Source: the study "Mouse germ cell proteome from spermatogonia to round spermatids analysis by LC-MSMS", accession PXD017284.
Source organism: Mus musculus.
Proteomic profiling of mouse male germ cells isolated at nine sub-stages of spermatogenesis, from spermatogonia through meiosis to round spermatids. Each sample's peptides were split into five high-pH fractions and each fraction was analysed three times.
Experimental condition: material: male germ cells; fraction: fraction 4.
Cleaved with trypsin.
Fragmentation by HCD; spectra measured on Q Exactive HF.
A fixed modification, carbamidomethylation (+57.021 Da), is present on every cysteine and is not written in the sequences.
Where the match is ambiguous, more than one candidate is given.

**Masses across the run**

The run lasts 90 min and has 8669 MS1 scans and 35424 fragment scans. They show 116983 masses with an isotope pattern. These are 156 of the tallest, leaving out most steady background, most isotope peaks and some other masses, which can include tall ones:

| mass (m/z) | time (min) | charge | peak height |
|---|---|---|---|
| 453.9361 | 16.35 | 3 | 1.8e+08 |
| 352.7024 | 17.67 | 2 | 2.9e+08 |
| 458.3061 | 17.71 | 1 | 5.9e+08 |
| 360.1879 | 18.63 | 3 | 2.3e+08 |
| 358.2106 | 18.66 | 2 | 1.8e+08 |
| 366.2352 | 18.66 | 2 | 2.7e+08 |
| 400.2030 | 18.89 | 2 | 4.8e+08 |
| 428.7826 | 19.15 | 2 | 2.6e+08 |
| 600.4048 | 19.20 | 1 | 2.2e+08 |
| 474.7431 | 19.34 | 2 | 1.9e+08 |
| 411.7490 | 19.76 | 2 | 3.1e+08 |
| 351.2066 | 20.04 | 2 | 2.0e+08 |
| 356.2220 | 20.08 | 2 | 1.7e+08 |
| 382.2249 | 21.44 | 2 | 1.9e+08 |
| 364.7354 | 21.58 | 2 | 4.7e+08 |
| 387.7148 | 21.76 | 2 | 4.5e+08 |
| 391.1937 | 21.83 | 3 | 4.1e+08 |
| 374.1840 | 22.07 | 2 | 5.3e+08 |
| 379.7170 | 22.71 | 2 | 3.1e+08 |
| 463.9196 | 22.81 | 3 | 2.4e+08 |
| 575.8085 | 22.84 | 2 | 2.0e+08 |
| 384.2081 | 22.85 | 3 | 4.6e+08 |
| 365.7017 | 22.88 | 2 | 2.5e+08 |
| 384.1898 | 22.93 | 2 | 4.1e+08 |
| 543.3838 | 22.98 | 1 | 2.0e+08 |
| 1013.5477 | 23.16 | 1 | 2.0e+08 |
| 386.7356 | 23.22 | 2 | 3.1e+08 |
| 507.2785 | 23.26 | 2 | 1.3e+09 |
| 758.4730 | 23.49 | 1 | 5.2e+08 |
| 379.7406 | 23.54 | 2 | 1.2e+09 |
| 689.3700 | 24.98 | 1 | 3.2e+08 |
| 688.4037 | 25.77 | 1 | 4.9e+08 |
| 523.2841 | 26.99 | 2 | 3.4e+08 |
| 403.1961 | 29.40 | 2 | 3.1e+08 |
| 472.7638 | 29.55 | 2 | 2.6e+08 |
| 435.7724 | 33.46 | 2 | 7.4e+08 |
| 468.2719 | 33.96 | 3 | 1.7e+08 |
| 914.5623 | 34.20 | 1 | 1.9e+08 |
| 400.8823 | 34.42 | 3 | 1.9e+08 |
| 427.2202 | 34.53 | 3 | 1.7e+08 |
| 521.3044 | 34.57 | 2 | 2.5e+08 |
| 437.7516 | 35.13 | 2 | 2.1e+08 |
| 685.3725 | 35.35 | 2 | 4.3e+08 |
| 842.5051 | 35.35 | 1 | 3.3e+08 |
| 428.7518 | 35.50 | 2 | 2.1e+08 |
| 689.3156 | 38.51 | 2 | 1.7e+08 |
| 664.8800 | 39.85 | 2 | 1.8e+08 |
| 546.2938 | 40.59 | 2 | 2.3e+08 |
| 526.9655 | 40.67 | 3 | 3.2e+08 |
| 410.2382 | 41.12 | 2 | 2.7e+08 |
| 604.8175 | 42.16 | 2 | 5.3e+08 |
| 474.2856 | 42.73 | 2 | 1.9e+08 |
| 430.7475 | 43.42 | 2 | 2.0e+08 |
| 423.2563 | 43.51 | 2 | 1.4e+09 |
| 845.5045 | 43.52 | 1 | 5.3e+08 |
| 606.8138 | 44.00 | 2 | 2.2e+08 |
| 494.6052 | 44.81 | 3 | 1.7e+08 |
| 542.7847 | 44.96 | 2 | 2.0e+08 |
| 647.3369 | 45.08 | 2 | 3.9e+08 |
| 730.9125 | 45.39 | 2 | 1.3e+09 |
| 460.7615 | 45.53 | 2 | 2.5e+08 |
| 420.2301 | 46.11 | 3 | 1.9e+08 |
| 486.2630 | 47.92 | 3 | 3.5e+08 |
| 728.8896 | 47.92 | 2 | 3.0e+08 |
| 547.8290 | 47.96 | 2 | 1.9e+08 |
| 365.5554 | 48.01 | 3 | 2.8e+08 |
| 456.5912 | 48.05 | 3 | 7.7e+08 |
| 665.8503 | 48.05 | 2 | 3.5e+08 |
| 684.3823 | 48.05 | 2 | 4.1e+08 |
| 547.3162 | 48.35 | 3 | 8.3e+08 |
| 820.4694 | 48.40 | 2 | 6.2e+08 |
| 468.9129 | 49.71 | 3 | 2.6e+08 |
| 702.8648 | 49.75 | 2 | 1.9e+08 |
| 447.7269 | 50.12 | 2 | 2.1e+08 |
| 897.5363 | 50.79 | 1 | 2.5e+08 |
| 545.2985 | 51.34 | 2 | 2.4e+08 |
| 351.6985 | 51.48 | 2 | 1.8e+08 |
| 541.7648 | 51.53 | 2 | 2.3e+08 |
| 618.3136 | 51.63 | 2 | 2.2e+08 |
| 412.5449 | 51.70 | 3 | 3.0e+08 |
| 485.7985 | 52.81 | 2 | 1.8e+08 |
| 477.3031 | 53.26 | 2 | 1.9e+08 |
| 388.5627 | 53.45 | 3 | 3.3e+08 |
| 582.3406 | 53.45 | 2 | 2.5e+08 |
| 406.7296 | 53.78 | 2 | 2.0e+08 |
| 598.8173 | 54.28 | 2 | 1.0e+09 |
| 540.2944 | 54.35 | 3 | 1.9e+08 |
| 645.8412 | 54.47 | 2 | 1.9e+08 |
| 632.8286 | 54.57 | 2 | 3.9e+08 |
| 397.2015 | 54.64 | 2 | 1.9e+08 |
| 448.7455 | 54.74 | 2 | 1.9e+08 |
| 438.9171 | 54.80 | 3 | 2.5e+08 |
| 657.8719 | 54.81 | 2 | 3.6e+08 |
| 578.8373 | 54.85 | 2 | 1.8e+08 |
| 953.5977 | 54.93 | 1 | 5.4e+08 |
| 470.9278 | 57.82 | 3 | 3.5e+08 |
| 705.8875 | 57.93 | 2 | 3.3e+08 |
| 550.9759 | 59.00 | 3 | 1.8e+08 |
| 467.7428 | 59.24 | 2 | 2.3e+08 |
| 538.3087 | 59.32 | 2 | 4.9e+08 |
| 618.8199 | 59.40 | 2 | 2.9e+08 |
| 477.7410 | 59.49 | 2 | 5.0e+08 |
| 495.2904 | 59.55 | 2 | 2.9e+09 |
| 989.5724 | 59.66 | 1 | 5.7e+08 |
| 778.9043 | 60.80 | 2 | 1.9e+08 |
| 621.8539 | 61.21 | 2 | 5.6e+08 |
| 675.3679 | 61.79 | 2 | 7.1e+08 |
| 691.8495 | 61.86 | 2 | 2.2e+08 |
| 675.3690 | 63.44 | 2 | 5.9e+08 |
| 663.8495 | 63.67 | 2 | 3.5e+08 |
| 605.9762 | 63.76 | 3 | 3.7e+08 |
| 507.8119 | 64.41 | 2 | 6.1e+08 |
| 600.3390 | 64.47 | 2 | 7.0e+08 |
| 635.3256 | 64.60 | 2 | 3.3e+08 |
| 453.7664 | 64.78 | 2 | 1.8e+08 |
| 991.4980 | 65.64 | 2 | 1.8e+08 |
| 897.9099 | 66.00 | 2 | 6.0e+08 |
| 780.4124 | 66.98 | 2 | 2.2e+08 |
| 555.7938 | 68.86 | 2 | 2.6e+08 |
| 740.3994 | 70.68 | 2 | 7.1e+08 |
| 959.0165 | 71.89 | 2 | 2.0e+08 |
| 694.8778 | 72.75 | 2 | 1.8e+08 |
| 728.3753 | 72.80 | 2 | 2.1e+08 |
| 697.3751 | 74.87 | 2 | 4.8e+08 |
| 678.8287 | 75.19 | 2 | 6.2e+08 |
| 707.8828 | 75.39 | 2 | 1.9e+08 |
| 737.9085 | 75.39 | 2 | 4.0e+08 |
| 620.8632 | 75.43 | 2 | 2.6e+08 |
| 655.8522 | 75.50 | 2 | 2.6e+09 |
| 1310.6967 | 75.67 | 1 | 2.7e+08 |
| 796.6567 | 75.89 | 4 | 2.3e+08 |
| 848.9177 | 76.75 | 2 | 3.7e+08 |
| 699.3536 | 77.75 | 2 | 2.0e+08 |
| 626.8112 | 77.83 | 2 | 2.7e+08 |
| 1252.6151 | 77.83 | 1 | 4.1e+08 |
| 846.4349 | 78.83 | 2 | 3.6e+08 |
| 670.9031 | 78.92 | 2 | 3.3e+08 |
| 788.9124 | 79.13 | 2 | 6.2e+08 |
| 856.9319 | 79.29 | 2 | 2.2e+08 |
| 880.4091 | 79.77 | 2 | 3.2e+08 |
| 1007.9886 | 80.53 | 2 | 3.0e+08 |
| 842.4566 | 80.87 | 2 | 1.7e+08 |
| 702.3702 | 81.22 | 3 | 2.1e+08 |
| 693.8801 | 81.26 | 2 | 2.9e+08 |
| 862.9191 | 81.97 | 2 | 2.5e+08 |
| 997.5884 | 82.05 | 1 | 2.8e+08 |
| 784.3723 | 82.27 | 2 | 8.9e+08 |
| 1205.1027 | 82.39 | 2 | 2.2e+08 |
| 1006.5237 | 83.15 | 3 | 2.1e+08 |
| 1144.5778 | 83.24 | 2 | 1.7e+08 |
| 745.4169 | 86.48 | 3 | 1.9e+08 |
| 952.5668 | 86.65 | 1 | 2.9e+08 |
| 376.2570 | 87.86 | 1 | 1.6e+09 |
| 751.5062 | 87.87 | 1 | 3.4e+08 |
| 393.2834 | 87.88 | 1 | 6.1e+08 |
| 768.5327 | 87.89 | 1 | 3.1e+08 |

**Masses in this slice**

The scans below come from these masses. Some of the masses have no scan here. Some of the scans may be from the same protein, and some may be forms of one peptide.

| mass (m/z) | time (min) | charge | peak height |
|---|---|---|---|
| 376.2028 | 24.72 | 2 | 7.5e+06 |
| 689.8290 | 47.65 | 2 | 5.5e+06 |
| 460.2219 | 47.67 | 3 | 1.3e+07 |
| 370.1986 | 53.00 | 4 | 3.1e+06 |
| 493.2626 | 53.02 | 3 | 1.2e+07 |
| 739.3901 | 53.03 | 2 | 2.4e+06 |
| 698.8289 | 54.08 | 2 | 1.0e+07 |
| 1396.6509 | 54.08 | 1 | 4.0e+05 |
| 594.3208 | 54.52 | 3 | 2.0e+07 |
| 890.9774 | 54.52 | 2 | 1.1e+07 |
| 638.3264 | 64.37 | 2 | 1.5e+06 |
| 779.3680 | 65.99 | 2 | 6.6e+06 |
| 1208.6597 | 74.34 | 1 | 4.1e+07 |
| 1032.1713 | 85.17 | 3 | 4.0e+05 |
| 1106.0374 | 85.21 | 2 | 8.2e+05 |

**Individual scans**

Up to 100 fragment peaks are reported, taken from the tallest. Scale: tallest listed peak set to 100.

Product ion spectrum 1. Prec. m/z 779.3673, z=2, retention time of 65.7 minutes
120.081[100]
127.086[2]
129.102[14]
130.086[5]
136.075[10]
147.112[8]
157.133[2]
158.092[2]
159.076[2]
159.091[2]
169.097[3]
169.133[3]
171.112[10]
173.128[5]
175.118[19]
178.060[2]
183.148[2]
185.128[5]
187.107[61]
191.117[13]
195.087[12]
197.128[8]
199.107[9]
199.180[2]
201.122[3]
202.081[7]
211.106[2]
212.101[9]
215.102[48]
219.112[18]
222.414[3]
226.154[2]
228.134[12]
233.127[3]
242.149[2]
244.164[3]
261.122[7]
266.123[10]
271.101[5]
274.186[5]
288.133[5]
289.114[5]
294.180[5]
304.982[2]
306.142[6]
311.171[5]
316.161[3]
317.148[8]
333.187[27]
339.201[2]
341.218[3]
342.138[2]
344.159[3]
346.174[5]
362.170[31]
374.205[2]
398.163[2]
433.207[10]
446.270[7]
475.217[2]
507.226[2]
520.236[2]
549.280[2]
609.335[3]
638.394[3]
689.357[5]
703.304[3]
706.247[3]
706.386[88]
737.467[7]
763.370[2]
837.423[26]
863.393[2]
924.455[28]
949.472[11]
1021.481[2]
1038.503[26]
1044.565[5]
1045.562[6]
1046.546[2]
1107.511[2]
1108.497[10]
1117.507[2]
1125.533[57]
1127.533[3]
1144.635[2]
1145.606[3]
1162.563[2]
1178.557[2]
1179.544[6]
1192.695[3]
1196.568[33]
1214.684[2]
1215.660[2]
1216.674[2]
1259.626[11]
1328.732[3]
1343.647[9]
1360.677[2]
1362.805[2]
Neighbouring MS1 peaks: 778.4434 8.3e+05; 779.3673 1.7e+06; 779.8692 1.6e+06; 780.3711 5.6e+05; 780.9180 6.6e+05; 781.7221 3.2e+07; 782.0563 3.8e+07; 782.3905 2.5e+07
Possible peptides:
1. DVFASNSMPYIGTR (99%)
Fragment annotation:
120.08  F immonium
136.08  Y immonium
158.09  y1-NH3
159.08  AS internal
171.11  IG internal
175.12  y1
187.11  a2
191.12  FA-CO internal
202.08  SN internal
215.10  b2
219.11  FA internal
233.13  PY-CO internal
261.12  PY internal
271.10  SNS-H2O internal
288.13  FAS-H2O internal
289.11  SNS internal
306.14  FAS internal
316.16  y3-NH3
333.19  y3
344.16  b3-H2O
362.17  b3
374.21  PYI internal
433.21  b4
446.27  y4
520.24  b5
609.34  y5
689.36  y6-NH3
703.30  b7-H2O
706.39  y6
837.42  y7
924.46  y8
1021.48  y9-NH3
1038.50  y9
1108.50  y10-NH3
1125.53  y10
1178.56  y11-H2O
1179.54  y11-NH3
1196.57  y11
1343.65  y12

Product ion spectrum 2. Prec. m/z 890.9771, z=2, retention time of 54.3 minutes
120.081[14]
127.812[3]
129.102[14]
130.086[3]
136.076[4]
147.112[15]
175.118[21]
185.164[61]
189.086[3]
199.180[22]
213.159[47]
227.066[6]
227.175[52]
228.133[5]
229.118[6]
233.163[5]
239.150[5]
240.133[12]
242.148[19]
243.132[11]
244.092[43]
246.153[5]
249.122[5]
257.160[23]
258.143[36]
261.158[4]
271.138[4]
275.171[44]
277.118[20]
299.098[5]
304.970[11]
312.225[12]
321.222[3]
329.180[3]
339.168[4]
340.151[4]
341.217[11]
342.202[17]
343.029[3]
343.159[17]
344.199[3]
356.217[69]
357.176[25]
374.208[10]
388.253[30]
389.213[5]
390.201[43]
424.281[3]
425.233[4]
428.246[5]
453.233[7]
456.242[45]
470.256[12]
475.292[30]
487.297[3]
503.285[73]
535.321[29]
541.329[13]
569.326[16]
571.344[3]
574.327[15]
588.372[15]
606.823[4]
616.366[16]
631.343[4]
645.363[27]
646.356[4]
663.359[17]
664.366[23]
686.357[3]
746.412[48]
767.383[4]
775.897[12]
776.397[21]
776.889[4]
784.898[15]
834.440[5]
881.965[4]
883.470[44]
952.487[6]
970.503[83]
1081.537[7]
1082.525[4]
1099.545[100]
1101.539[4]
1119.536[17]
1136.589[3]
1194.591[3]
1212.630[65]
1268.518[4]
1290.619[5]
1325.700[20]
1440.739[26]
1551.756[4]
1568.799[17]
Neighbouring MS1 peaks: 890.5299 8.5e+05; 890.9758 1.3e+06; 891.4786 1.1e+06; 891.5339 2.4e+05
Possible peptides:
1. LVQDLLESHTASLQAR (99%)
Fragment annotation:
175.12  y1
185.16  a2
199.18  LL-CO internal
213.16  b2
227.18  LL internal
228.13  VQ internal
229.12  DL internal
242.15  LQ internal
243.13  LE internal
244.09  QD internal
246.15  y2
329.18  SLQ internal
341.22  b3
342.20  DLL internal
343.16  VQD internal
356.22  LLE internal
357.18  QDL internal
374.21  y3
428.25  a4
456.24  b4
470.26  QDLL internal
487.30  y4
541.33  a5
569.33  b5
574.33  y5
606.82  y11^2
645.36  y6
663.36  y12^2
746.41  y7
775.90  y14-H2O^2
776.40  y14-NH3^2
784.90  y14^2
834.44  y15^2
881.97  precursor-H2O^2
883.47  y8
952.49  y9-H2O
970.50  y9
1081.54  y10-H2O
1082.53  y10-NH3
1099.55  y10
1136.59  b10
1212.63  y11
1325.70  y12
1440.74  y13
1551.76  y14-NH3
1568.80  y14

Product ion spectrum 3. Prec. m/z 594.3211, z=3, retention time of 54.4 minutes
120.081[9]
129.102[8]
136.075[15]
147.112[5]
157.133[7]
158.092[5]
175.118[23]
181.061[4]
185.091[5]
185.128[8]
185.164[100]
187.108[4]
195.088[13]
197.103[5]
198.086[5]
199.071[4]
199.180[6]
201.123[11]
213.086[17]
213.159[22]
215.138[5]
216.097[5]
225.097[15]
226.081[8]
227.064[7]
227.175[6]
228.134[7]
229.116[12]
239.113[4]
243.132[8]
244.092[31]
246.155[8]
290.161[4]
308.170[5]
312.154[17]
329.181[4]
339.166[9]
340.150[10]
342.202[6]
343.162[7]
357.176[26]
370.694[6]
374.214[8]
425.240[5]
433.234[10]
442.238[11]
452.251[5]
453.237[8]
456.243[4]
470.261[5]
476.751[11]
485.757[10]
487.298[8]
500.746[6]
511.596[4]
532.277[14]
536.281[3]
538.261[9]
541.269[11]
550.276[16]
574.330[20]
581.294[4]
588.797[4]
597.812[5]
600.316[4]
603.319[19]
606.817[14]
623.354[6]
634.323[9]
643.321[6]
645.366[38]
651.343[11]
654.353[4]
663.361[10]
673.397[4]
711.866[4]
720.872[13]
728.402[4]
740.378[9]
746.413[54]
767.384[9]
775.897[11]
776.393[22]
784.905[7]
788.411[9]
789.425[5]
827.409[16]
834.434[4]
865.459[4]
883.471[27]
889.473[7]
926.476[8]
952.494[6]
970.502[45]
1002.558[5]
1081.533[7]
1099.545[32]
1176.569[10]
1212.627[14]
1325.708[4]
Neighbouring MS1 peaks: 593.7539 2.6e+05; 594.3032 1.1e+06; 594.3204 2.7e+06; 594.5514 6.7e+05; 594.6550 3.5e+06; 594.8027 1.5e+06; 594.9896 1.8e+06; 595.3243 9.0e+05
Same neutral mass as scan 2, at another charge and at about the same time. Recurring here: scan 2's y9, y10, y11, y11^2, y12, y12^2, y14^2 and y15^2.
Possible peptides:
1. LVQDLLESHTASLQAR (99%)
Fragment annotation:
158.09  y1-NH3
175.12  y1
185.16  a2
197.10  SH-CO internal
199.18  LL-CO internal
201.12  SL internal
213.16  b2
215.14  LE-CO internal
216.10  QD-CO internal
225.10  SH internal
227.18  LL internal
228.13  VQ internal
229.12  DL internal
239.11  HT internal
243.13  LE internal
244.09  QD internal
246.16  y2
329.18  SLQ internal
342.20  DLL internal
343.16  VQD internal
357.18  QDL internal
374.21  y3
433.23  y8-H2O^2
442.24  y8^2
456.24  b4
470.26  QDLL internal
476.75  y9-H2O^2
485.76  y9^2
487.30  y4
541.27  y10-H2O^2
550.28  y10^2
574.33  y5
597.81  y11-H2O^2
606.82  y11^2
645.37  y6
654.35  y12-H2O^2
663.36  y12^2
711.87  y13-H2O^2
720.87  y13^2
728.40  y7-H2O
746.41  y7
775.90  y14-H2O^2
776.39  y14-NH3^2
784.91  y14^2
834.43  y15^2
865.46  y8-H2O
883.47  y8
952.49  y9-H2O
970.50  y9
1081.53  y10-H2O
1099.55  y10
1212.63  y11
1325.71  y12
Looks chimeric with: HGITELHPDVVSYVSHATQQR, charge 4, m/z 594.30; its peaks: b2 195.09, b3 308.17, b5 538.26, y5 603.32, b6 651.34, y6 740.38, y7 827.41, y8 926.48, y10 1176.57

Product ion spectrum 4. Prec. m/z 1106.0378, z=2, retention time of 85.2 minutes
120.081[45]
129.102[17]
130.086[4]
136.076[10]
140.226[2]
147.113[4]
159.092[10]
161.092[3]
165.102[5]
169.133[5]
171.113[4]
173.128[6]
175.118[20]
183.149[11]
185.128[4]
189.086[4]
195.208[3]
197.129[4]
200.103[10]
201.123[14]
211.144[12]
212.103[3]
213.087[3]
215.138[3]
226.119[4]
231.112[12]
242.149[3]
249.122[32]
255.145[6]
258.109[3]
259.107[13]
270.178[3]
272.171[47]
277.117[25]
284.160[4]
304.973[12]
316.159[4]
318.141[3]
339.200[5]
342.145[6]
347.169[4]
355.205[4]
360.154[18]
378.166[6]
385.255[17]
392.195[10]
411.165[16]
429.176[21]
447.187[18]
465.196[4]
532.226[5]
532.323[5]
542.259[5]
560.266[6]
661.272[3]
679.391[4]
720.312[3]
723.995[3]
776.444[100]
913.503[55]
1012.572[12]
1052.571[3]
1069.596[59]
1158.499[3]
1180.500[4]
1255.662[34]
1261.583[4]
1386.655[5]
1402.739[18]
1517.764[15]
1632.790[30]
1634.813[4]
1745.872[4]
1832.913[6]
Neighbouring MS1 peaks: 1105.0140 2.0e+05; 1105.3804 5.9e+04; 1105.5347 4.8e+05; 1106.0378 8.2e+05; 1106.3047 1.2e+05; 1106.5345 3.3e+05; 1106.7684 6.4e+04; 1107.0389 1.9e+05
Possible peptides:
1. EFTSIDDFWGVHPFFIPR selected as M+1 (99%)
Fragment annotation:
120.08  F immonium
159.09  W immonium
161.09  TS-CO internal
173.13  SI-CO internal
175.12  y1
183.15  IP-CO internal
189.09  TS internal
201.12  SI internal
211.14  IP internal
249.12  a2
255.15  y2-NH3
259.11  b2-H2O
272.17  y2
277.12  b2
360.15  b3-H2O
378.17  b3
385.26  y3
392.20  PFF internal
447.19  b4-H2O
465.20  b4
532.32  y4
560.27  b5-H2O
679.39  y5
776.44  y6
913.50  y7
1012.57  y8
1052.57  y9-NH3
1069.60  y9
1180.50  b10-H2O
1255.66  y10
1402.74  y11
1517.76  y12
1632.79  y13
1745.87  y14
1832.91  y15

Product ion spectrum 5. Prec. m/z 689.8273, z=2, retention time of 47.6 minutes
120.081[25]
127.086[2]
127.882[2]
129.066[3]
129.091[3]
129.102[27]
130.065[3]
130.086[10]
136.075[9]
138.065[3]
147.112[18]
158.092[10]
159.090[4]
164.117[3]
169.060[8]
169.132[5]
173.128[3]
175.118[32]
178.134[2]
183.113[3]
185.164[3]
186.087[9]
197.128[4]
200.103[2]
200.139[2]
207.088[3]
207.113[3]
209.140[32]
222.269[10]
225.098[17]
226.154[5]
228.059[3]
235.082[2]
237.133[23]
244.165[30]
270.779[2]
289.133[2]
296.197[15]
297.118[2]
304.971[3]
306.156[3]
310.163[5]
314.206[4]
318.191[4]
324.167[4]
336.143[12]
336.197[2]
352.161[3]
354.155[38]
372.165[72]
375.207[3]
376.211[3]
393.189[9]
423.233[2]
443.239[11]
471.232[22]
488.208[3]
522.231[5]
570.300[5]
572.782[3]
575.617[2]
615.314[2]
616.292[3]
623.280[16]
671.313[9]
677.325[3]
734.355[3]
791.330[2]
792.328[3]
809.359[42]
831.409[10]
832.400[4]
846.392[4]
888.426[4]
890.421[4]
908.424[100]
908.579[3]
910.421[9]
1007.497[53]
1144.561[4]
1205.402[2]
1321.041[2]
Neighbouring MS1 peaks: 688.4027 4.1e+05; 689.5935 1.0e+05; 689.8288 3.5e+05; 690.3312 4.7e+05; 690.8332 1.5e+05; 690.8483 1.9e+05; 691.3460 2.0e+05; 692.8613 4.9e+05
Possible peptides:
1. FSHVVWTESMR (99%)
Fragment annotation:
120.08  F immonium
158.09  y1-NH3
159.09  W immonium
175.12  y1
207.09  SH-H2O internal
207.11  a2
209.14  HV-CO internal
225.10  SH internal
237.13  HV internal
289.13  y2-NH3
306.16  y2
324.17  SHV internal
354.16  b3-H2O
372.17  b3
393.19  y3
423.23  SHVV internal
443.24  a4
471.23  b4
522.23  y4
570.30  b5
572.78  y9^2
616.29  y10^2
623.28  y5
792.33  y6-NH3
809.36  y6
890.42  y7-H2O
908.42  y7
1007.50  y8
1144.56  y9

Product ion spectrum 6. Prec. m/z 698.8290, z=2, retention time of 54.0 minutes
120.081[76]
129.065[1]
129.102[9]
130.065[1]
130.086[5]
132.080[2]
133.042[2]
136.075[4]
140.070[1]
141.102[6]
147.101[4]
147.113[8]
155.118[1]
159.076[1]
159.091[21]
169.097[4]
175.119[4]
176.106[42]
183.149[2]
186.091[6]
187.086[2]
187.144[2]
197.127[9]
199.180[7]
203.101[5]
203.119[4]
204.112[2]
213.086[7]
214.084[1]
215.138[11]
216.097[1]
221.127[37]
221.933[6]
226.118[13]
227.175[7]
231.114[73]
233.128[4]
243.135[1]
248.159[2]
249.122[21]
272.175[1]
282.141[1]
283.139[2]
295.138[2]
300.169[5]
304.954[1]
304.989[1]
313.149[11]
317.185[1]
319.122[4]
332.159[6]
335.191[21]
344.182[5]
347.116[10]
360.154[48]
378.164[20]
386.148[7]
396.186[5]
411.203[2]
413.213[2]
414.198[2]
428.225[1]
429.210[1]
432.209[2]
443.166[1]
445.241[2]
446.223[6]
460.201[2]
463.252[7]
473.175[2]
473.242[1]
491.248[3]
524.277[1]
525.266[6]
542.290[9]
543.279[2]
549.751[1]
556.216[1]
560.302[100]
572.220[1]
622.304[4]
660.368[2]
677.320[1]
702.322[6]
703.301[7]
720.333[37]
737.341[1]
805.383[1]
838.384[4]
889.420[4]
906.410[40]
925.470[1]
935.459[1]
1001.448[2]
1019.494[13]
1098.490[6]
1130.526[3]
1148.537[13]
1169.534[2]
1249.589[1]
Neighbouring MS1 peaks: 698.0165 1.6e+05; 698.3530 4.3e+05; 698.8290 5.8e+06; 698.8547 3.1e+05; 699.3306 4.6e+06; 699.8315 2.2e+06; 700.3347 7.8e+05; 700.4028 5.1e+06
Possible peptides:
1. FTEIWCPQSTK (99%)
Fragment annotation:
120.08  F immonium
129.10  y1-H2O
130.09  y1-NH3
133.04  C(cam) immonium
147.11  y1
159.09  W immonium
215.14  EI-CO internal
216.10  QS internal
221.13  a2
226.12  PQ internal
231.11  b2-H2O
243.14  EI internal
248.16  y2
249.12  b2
272.18  IW-CO internal
295.14  PQS-H2O internal
300.17  IW internal
313.15  PQS internal
319.12  WC-CO internal
335.19  y3
344.18  TEI internal
347.12  WC internal
360.15  b3-H2O
378.16  b3
386.15  CPQ internal
411.20  EIW-H2O internal
414.20  PQST internal
429.21  EIW internal
445.24  y4-H2O
446.22  y4-NH3
460.20  IWC internal
463.25  y4
473.24  b4-H2O
491.25  b4
542.29  y5-H2O
543.28  y5-NH3
560.30  y5
702.32  y6-H2O
703.30  y6-NH3
720.33  y6
906.41  y7
1019.49  y8
1130.53  y9-H2O
1148.54  y9
1249.59  y10

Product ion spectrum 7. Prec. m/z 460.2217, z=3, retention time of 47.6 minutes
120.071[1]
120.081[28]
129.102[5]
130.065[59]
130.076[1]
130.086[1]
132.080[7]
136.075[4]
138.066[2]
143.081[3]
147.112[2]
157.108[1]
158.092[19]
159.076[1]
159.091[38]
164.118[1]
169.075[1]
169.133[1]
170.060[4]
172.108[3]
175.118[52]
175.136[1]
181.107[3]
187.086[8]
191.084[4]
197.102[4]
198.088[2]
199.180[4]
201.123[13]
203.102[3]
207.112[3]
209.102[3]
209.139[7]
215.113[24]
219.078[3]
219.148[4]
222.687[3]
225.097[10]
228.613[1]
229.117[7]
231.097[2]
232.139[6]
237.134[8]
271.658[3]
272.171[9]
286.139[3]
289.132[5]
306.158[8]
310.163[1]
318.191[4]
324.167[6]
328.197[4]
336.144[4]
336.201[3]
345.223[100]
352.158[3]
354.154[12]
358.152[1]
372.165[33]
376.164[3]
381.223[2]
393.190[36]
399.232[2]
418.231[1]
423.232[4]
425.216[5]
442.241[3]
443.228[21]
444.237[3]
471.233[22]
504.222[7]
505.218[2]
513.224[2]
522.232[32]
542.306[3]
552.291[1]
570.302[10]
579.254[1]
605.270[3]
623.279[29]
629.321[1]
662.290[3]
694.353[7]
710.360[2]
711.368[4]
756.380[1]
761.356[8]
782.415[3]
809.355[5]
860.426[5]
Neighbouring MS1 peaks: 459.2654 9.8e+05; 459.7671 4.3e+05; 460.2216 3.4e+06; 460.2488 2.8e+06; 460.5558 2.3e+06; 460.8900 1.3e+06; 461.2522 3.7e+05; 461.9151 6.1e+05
The same neutral mass as scan 5, at another charge and at about the same time. Recurring here: that scan's b4, b5, y1, y2, y3, y4, y5 and y6.
Possible peptides:
1. FSHVVWTESMR (99%)
Fragment annotation:
120.08  F immonium
157.11  y1-H2O
158.09  y1-NH3
159.09  W immonium
175.12  y1
191.08  SM-CO internal
197.10  SH-CO internal
203.10  TE-CO internal
207.11  a2
209.14  HV-CO internal
219.08  SM internal
225.10  SH internal
231.10  TE internal
237.13  HV internal
289.13  y2-NH3
306.16  y2
324.17  SHV internal
336.20  HVV internal
354.15  b3-H2O
372.17  b3
376.16  y3-NH3
393.19  y3
423.23  SHVV internal
471.23  b4
504.22  y4-H2O
522.23  y4
542.31  a5
552.29  b5-H2O
570.30  b5
605.27  y5-H2O
623.28  y5
756.38  b6
809.36  y6

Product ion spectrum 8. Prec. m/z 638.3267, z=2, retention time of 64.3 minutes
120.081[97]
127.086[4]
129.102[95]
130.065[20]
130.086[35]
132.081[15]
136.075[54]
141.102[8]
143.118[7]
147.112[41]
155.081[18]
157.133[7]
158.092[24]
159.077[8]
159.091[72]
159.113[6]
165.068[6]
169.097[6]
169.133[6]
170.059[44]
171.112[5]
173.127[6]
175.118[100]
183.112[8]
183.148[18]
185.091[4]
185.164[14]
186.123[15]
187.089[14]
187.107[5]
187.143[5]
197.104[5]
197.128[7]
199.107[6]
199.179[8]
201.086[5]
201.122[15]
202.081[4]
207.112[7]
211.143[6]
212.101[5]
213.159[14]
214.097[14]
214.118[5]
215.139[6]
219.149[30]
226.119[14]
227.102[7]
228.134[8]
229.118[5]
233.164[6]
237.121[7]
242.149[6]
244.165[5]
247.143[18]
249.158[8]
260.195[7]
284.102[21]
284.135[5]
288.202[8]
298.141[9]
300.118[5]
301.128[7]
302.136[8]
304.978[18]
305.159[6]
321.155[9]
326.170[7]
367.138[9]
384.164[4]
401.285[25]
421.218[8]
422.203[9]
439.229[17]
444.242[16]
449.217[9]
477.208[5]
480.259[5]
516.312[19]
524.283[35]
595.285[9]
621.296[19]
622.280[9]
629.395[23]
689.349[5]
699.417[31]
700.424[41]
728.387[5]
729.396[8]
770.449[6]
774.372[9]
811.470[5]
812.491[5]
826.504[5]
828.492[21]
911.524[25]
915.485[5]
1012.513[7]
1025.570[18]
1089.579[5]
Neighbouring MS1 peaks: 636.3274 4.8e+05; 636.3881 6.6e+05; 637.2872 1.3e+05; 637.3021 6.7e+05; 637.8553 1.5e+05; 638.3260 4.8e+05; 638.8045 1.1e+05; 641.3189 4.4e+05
Possible peptides:
1. WNM[Oxidation]QALDIIR (99%)
Fragment annotation:
158.09  y1-NH3
159.09  W immonium
175.12  y1
284.10  b2-NH3
288.20  y2
301.13  b2
384.16  b3-CH4SO
401.29  y3
516.31  y4
629.40  y5
811.47  y7-NH3
828.49  y7
911.52  y8-CH4SO
1025.57  y9-CH4SO

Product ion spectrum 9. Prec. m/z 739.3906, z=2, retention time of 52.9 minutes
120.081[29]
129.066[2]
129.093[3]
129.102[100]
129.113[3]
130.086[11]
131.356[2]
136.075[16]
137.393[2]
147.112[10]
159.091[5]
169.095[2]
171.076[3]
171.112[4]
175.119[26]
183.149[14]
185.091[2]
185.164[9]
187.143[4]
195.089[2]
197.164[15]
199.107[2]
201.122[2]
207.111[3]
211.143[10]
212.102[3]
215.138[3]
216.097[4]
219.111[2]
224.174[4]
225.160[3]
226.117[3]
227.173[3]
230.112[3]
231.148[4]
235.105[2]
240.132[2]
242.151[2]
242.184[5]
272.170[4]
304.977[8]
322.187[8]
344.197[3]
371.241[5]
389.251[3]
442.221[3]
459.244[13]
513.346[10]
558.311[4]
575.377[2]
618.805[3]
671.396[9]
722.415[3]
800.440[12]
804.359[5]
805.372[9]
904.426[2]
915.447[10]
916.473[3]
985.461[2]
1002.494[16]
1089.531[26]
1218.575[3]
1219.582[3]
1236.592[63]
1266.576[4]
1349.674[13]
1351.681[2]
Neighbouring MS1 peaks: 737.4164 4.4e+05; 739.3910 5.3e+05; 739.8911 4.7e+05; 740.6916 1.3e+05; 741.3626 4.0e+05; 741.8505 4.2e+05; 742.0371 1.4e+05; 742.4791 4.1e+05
Possible peptides:
1. KIFSSDELVHFR (99%)
Fragment annotation:
120.08  F immonium
129.11  R immonium
175.12  y1
207.11  FS-CO internal
224.17  b2-H2O
225.16  b2-NH3
235.11  FS internal
242.18  b2
322.19  y2
371.24  b3-H2O
389.25  b3
442.22  y3-NH3
459.24  y3
558.31  y4
618.81  y10^2
671.40  y5
800.44  y6
985.46  y8-NH3
1002.49  y8
1089.53  y9
1218.58  y10-H2O
1219.58  y10-NH3
1236.59  y10
1349.67  y11

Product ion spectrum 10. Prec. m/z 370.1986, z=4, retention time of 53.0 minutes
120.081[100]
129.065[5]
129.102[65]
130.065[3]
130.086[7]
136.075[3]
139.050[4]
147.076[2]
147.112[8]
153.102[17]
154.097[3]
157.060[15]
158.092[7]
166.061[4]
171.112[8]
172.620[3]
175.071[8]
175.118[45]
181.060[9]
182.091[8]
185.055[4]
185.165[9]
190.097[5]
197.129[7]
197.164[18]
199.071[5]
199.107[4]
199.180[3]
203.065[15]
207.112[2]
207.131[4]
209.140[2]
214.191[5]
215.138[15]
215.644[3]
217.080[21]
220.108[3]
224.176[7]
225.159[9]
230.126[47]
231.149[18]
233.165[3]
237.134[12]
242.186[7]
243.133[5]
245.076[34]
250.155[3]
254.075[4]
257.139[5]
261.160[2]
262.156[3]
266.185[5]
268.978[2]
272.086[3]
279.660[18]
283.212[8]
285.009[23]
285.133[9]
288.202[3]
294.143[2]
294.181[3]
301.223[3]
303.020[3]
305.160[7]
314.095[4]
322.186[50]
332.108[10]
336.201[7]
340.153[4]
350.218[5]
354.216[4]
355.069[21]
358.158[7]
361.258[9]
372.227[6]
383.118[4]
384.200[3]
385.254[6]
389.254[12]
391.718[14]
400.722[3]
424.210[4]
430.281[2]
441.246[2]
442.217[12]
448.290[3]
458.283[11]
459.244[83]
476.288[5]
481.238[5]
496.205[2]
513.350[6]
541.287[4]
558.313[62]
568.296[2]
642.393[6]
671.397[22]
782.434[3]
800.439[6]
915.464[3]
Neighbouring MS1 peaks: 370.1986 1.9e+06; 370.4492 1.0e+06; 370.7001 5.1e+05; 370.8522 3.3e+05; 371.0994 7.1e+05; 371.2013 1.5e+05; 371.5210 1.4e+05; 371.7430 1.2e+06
Same neutral mass as scan 9, at another charge and at about the same time. Recurring here: scan 9's b2, b3, y1, y2, y3, y4, y5 and y6.
Possible peptides:
1. KIFSSDELVHFR (99%)
Fragment annotation:
120.08  F immonium
147.08  SS-CO internal
157.06  SS-H2O internal
158.09  y1-NH3
175.07  SS internal
175.12  y1
185.06  SD-H2O internal
203.07  SD internal
209.14  VH-CO internal
214.19  a2
215.14  EL-CO internal
217.08  DE-CO internal
224.18  b2-H2O
225.16  b2-NH3
230.13  y3^2
233.17  IF-CO internal
237.13  VH internal
242.19  b2
243.13  EL internal
245.08  DE internal
257.14  HF-CO internal
261.16  IF internal
279.66  y4^2
285.13  HF internal
305.16  y2-NH3
314.10  SDE-H2O internal
322.19  y2
332.11  SDE internal
336.20  y5^2
350.22  LVH internal
358.16  DEL internal
361.26  a3
372.23  b3-NH3
384.20  VHF internal
389.25  b3
391.72  y6-H2O^2
400.72  y6^2
442.22  y3-NH3
448.29  a4
459.24  y3
476.29  b4
541.29  y4-NH3
558.31  y4
671.40  y5
782.43  y6-H2O
800.44  y6
915.46  y7

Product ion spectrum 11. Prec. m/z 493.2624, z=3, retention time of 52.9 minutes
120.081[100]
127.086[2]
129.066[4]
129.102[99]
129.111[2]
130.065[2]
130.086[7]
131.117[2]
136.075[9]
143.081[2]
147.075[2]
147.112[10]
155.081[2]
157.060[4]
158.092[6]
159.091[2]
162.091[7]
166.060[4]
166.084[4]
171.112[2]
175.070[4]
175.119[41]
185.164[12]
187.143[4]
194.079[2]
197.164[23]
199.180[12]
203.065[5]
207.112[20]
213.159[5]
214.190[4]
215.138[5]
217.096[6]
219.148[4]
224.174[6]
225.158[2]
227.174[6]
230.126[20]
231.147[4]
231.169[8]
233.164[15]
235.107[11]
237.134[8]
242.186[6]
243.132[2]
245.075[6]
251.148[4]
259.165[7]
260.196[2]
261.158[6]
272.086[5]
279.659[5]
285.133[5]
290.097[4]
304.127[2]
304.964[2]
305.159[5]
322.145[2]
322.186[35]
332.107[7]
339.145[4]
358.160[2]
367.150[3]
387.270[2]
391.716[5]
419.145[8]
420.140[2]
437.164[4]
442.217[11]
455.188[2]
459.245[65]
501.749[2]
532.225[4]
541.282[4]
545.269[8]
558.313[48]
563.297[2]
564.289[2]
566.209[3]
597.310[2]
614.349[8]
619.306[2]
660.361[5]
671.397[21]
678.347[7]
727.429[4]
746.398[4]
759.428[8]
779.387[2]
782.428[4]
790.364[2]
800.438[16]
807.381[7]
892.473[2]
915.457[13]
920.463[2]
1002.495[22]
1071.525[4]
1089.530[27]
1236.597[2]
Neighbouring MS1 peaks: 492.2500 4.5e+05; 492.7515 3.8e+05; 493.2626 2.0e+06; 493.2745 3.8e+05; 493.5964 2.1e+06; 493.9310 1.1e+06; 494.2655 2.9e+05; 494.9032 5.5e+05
Same neutral mass as scan 10, in a different charge state and at about the same time. Shared peaks include that scan's y2, y3, y3^2, y4, y4^2, y5, y6 and y7.
Possible peptides:
1. KIFSSDELVHFR (99%)
Fragment annotation:
120.08  F immonium
147.08  SS-CO internal
157.06  SS-H2O internal
158.09  y1-NH3
175.07  SS internal
175.12  y1
185.16  LV-CO internal
203.07  SD internal
207.11  FS-CO internal
213.16  LV internal
214.19  a2
215.14  EL-CO internal
217.10  FS-H2O internal
224.17  b2-H2O
225.16  b2-NH3
230.13  y3^2
233.16  IF-CO internal
235.11  FS internal
237.13  VH internal
242.19  b2
243.13  EL internal
245.08  DE internal
261.16  IF internal
272.09  SSD-H2O internal
279.66  y4^2
285.13  HF internal
290.10  SSD internal
305.16  y2-NH3
322.19  y2
332.11  SDE internal
358.16  DEL internal
391.72  y6-H2O^2
437.16  FSSD internal
442.22  y3-NH3
459.25  y3
501.75  y8^2
541.28  y4-NH3
545.27  y9^2
558.31  y4
671.40  y5
678.35  b6
779.39  a7
782.43  y6-H2O
790.36  b7-NH3
800.44  y6
807.38  b7
892.47  a8
915.46  y7
920.46  b8
1002.50  y8
1071.53  y9-H2O
1089.53  y9
1236.60  y10

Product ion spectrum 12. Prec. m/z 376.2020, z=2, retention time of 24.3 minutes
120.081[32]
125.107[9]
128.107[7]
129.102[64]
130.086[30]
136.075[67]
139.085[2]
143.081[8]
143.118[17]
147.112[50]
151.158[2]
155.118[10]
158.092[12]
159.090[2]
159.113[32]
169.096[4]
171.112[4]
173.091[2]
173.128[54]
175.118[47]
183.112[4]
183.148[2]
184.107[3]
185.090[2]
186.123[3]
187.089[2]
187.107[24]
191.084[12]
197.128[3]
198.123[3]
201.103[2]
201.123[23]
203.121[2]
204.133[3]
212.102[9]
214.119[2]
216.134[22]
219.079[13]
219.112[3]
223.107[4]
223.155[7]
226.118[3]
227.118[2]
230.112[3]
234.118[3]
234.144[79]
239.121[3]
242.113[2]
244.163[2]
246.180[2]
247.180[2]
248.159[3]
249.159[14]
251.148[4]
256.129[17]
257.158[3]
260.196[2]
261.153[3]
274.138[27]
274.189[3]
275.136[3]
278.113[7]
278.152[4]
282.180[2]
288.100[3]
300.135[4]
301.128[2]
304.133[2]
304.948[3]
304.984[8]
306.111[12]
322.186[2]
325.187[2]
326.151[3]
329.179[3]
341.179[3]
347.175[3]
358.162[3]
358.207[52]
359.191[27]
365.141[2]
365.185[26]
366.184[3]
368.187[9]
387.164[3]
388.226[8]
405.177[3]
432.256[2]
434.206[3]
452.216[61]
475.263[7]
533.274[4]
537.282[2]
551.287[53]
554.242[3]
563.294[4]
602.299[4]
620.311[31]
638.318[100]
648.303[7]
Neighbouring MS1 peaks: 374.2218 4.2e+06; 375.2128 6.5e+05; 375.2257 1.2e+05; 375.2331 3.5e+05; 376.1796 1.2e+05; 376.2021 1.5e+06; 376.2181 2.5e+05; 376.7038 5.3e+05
Possible peptides:
1. LSVSMSK (99%)
Fragment annotation:
129.10  y1-H2O
130.09  y1-NH3
147.11  y1
159.11  SV-CO internal
169.10  SV-H2O internal
173.13  a2
183.11  b2-H2O
187.11  SV internal
191.08  SM-CO internal
201.12  b2
216.13  y2-H2O
219.08  SM internal
234.14  y2
256.13  SVS-H2O internal
274.14  SVS internal
282.18  b3-H2O
288.10  SMS-H2O internal
306.11  SMS internal
347.18  y3-H2O
365.19  y3
405.18  SVSM internal
434.21  y4-H2O
452.22  y4
533.27  y5-H2O
551.29  y5
620.31  y6-H2O
638.32  y6

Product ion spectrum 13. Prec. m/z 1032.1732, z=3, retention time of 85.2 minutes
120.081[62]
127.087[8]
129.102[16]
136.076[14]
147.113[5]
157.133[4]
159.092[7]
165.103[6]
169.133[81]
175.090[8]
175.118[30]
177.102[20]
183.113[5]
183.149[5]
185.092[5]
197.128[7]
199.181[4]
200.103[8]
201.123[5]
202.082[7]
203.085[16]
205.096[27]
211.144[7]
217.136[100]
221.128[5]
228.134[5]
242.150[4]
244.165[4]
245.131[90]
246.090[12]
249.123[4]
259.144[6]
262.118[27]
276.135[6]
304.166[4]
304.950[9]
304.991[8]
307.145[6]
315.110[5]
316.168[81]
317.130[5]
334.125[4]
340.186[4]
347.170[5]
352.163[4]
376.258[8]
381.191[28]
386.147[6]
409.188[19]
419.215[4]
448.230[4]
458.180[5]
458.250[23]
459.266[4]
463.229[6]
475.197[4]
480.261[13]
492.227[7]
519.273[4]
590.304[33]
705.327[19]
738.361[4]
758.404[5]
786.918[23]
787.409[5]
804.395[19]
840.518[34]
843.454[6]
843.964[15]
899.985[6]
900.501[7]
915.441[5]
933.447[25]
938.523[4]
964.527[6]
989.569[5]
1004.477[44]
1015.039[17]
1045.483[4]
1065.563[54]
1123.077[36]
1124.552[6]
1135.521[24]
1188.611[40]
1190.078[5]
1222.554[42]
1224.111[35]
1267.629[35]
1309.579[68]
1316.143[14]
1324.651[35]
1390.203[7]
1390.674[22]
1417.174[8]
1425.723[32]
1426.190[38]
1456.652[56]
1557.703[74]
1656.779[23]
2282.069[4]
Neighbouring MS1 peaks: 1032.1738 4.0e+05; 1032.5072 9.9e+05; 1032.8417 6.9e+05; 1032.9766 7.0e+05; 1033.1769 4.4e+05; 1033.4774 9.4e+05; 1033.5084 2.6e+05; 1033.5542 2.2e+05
Possible peptides:
1. IMAMNSAMDTTELLGGFEQVDIIRPWR (99%)
Fragment annotation:
120.08  F immonium
159.09  W immonium
175.09  MA-CO internal
175.12  y1
177.10  GF-CO internal
202.08  NS internal
203.09  MA internal
205.10  GF internal
217.14  a2
228.13  QV internal
245.13  b2
246.09  MN internal
262.12  GGF internal
316.17  b3
334.13  MAM internal
458.25  y3
758.40  y12^2
786.92  y13^2
840.52  y6
843.45  y14^2
899.99  y15^2
938.52  y7-NH3
964.53  y16^2
1015.04  y17^2
1065.56  y18^2
1123.08  y19^2
1188.61  y20^2
1224.11  y21^2
1267.63  y22^2
1316.14  y23-NH3^2
1324.65  y23^2
1390.20  y24^2
1417.17  y25-NH3^2
1425.72  y25^2

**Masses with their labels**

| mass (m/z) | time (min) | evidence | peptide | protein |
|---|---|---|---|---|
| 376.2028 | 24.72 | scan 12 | LSVSMSK | Mdn1 |
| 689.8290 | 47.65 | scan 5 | FSHVVWTESMR | Mdn1 |
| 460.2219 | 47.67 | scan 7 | FSHVVWTESMR | Mdn1 |
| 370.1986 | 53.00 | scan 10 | KIFSSDELVHFR | Mdn1 |
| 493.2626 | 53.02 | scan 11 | KIFSSDELVHFR | Mdn1 |
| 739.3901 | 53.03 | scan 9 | KIFSSDELVHFR | Mdn1 |
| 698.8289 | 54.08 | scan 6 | FTEIWCPQSTK | Mdn1 |
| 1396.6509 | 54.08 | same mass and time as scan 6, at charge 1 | FTEIWCPQSTK | Mdn1 |
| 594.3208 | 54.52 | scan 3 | LVQDLLESHTASLQAR | Mdn1 |
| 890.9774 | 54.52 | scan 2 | LVQDLLESHTASLQAR | Mdn1 |
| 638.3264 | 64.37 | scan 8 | WNM[Oxidation]QALDIIR | Mdn1 |
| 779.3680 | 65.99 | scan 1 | DVFASNSMPYIGTR | Mdn1 |
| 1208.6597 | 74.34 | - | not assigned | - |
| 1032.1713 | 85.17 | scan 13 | IMAMNSAMDTTELLGGFEQVDIIRPWR | Mdn1 |
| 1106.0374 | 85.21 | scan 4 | EFTSIDDFWGVHPFFIPR selected as M+1 | Mdn1 |

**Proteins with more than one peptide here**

- Scans 1, 2, 3, 4, 5, 6, 7, 8, 9, 10, 11, 12 and 13: 9 peptides of Midasin (Mdn1, A2ANY6). These scans cover residues 94-100, 208-219, 1356-1366, 1535-1545, 1691-1708, 1991-2004, 2084-2110, 2402-2417 and 2594-2603 of its 5589 residues.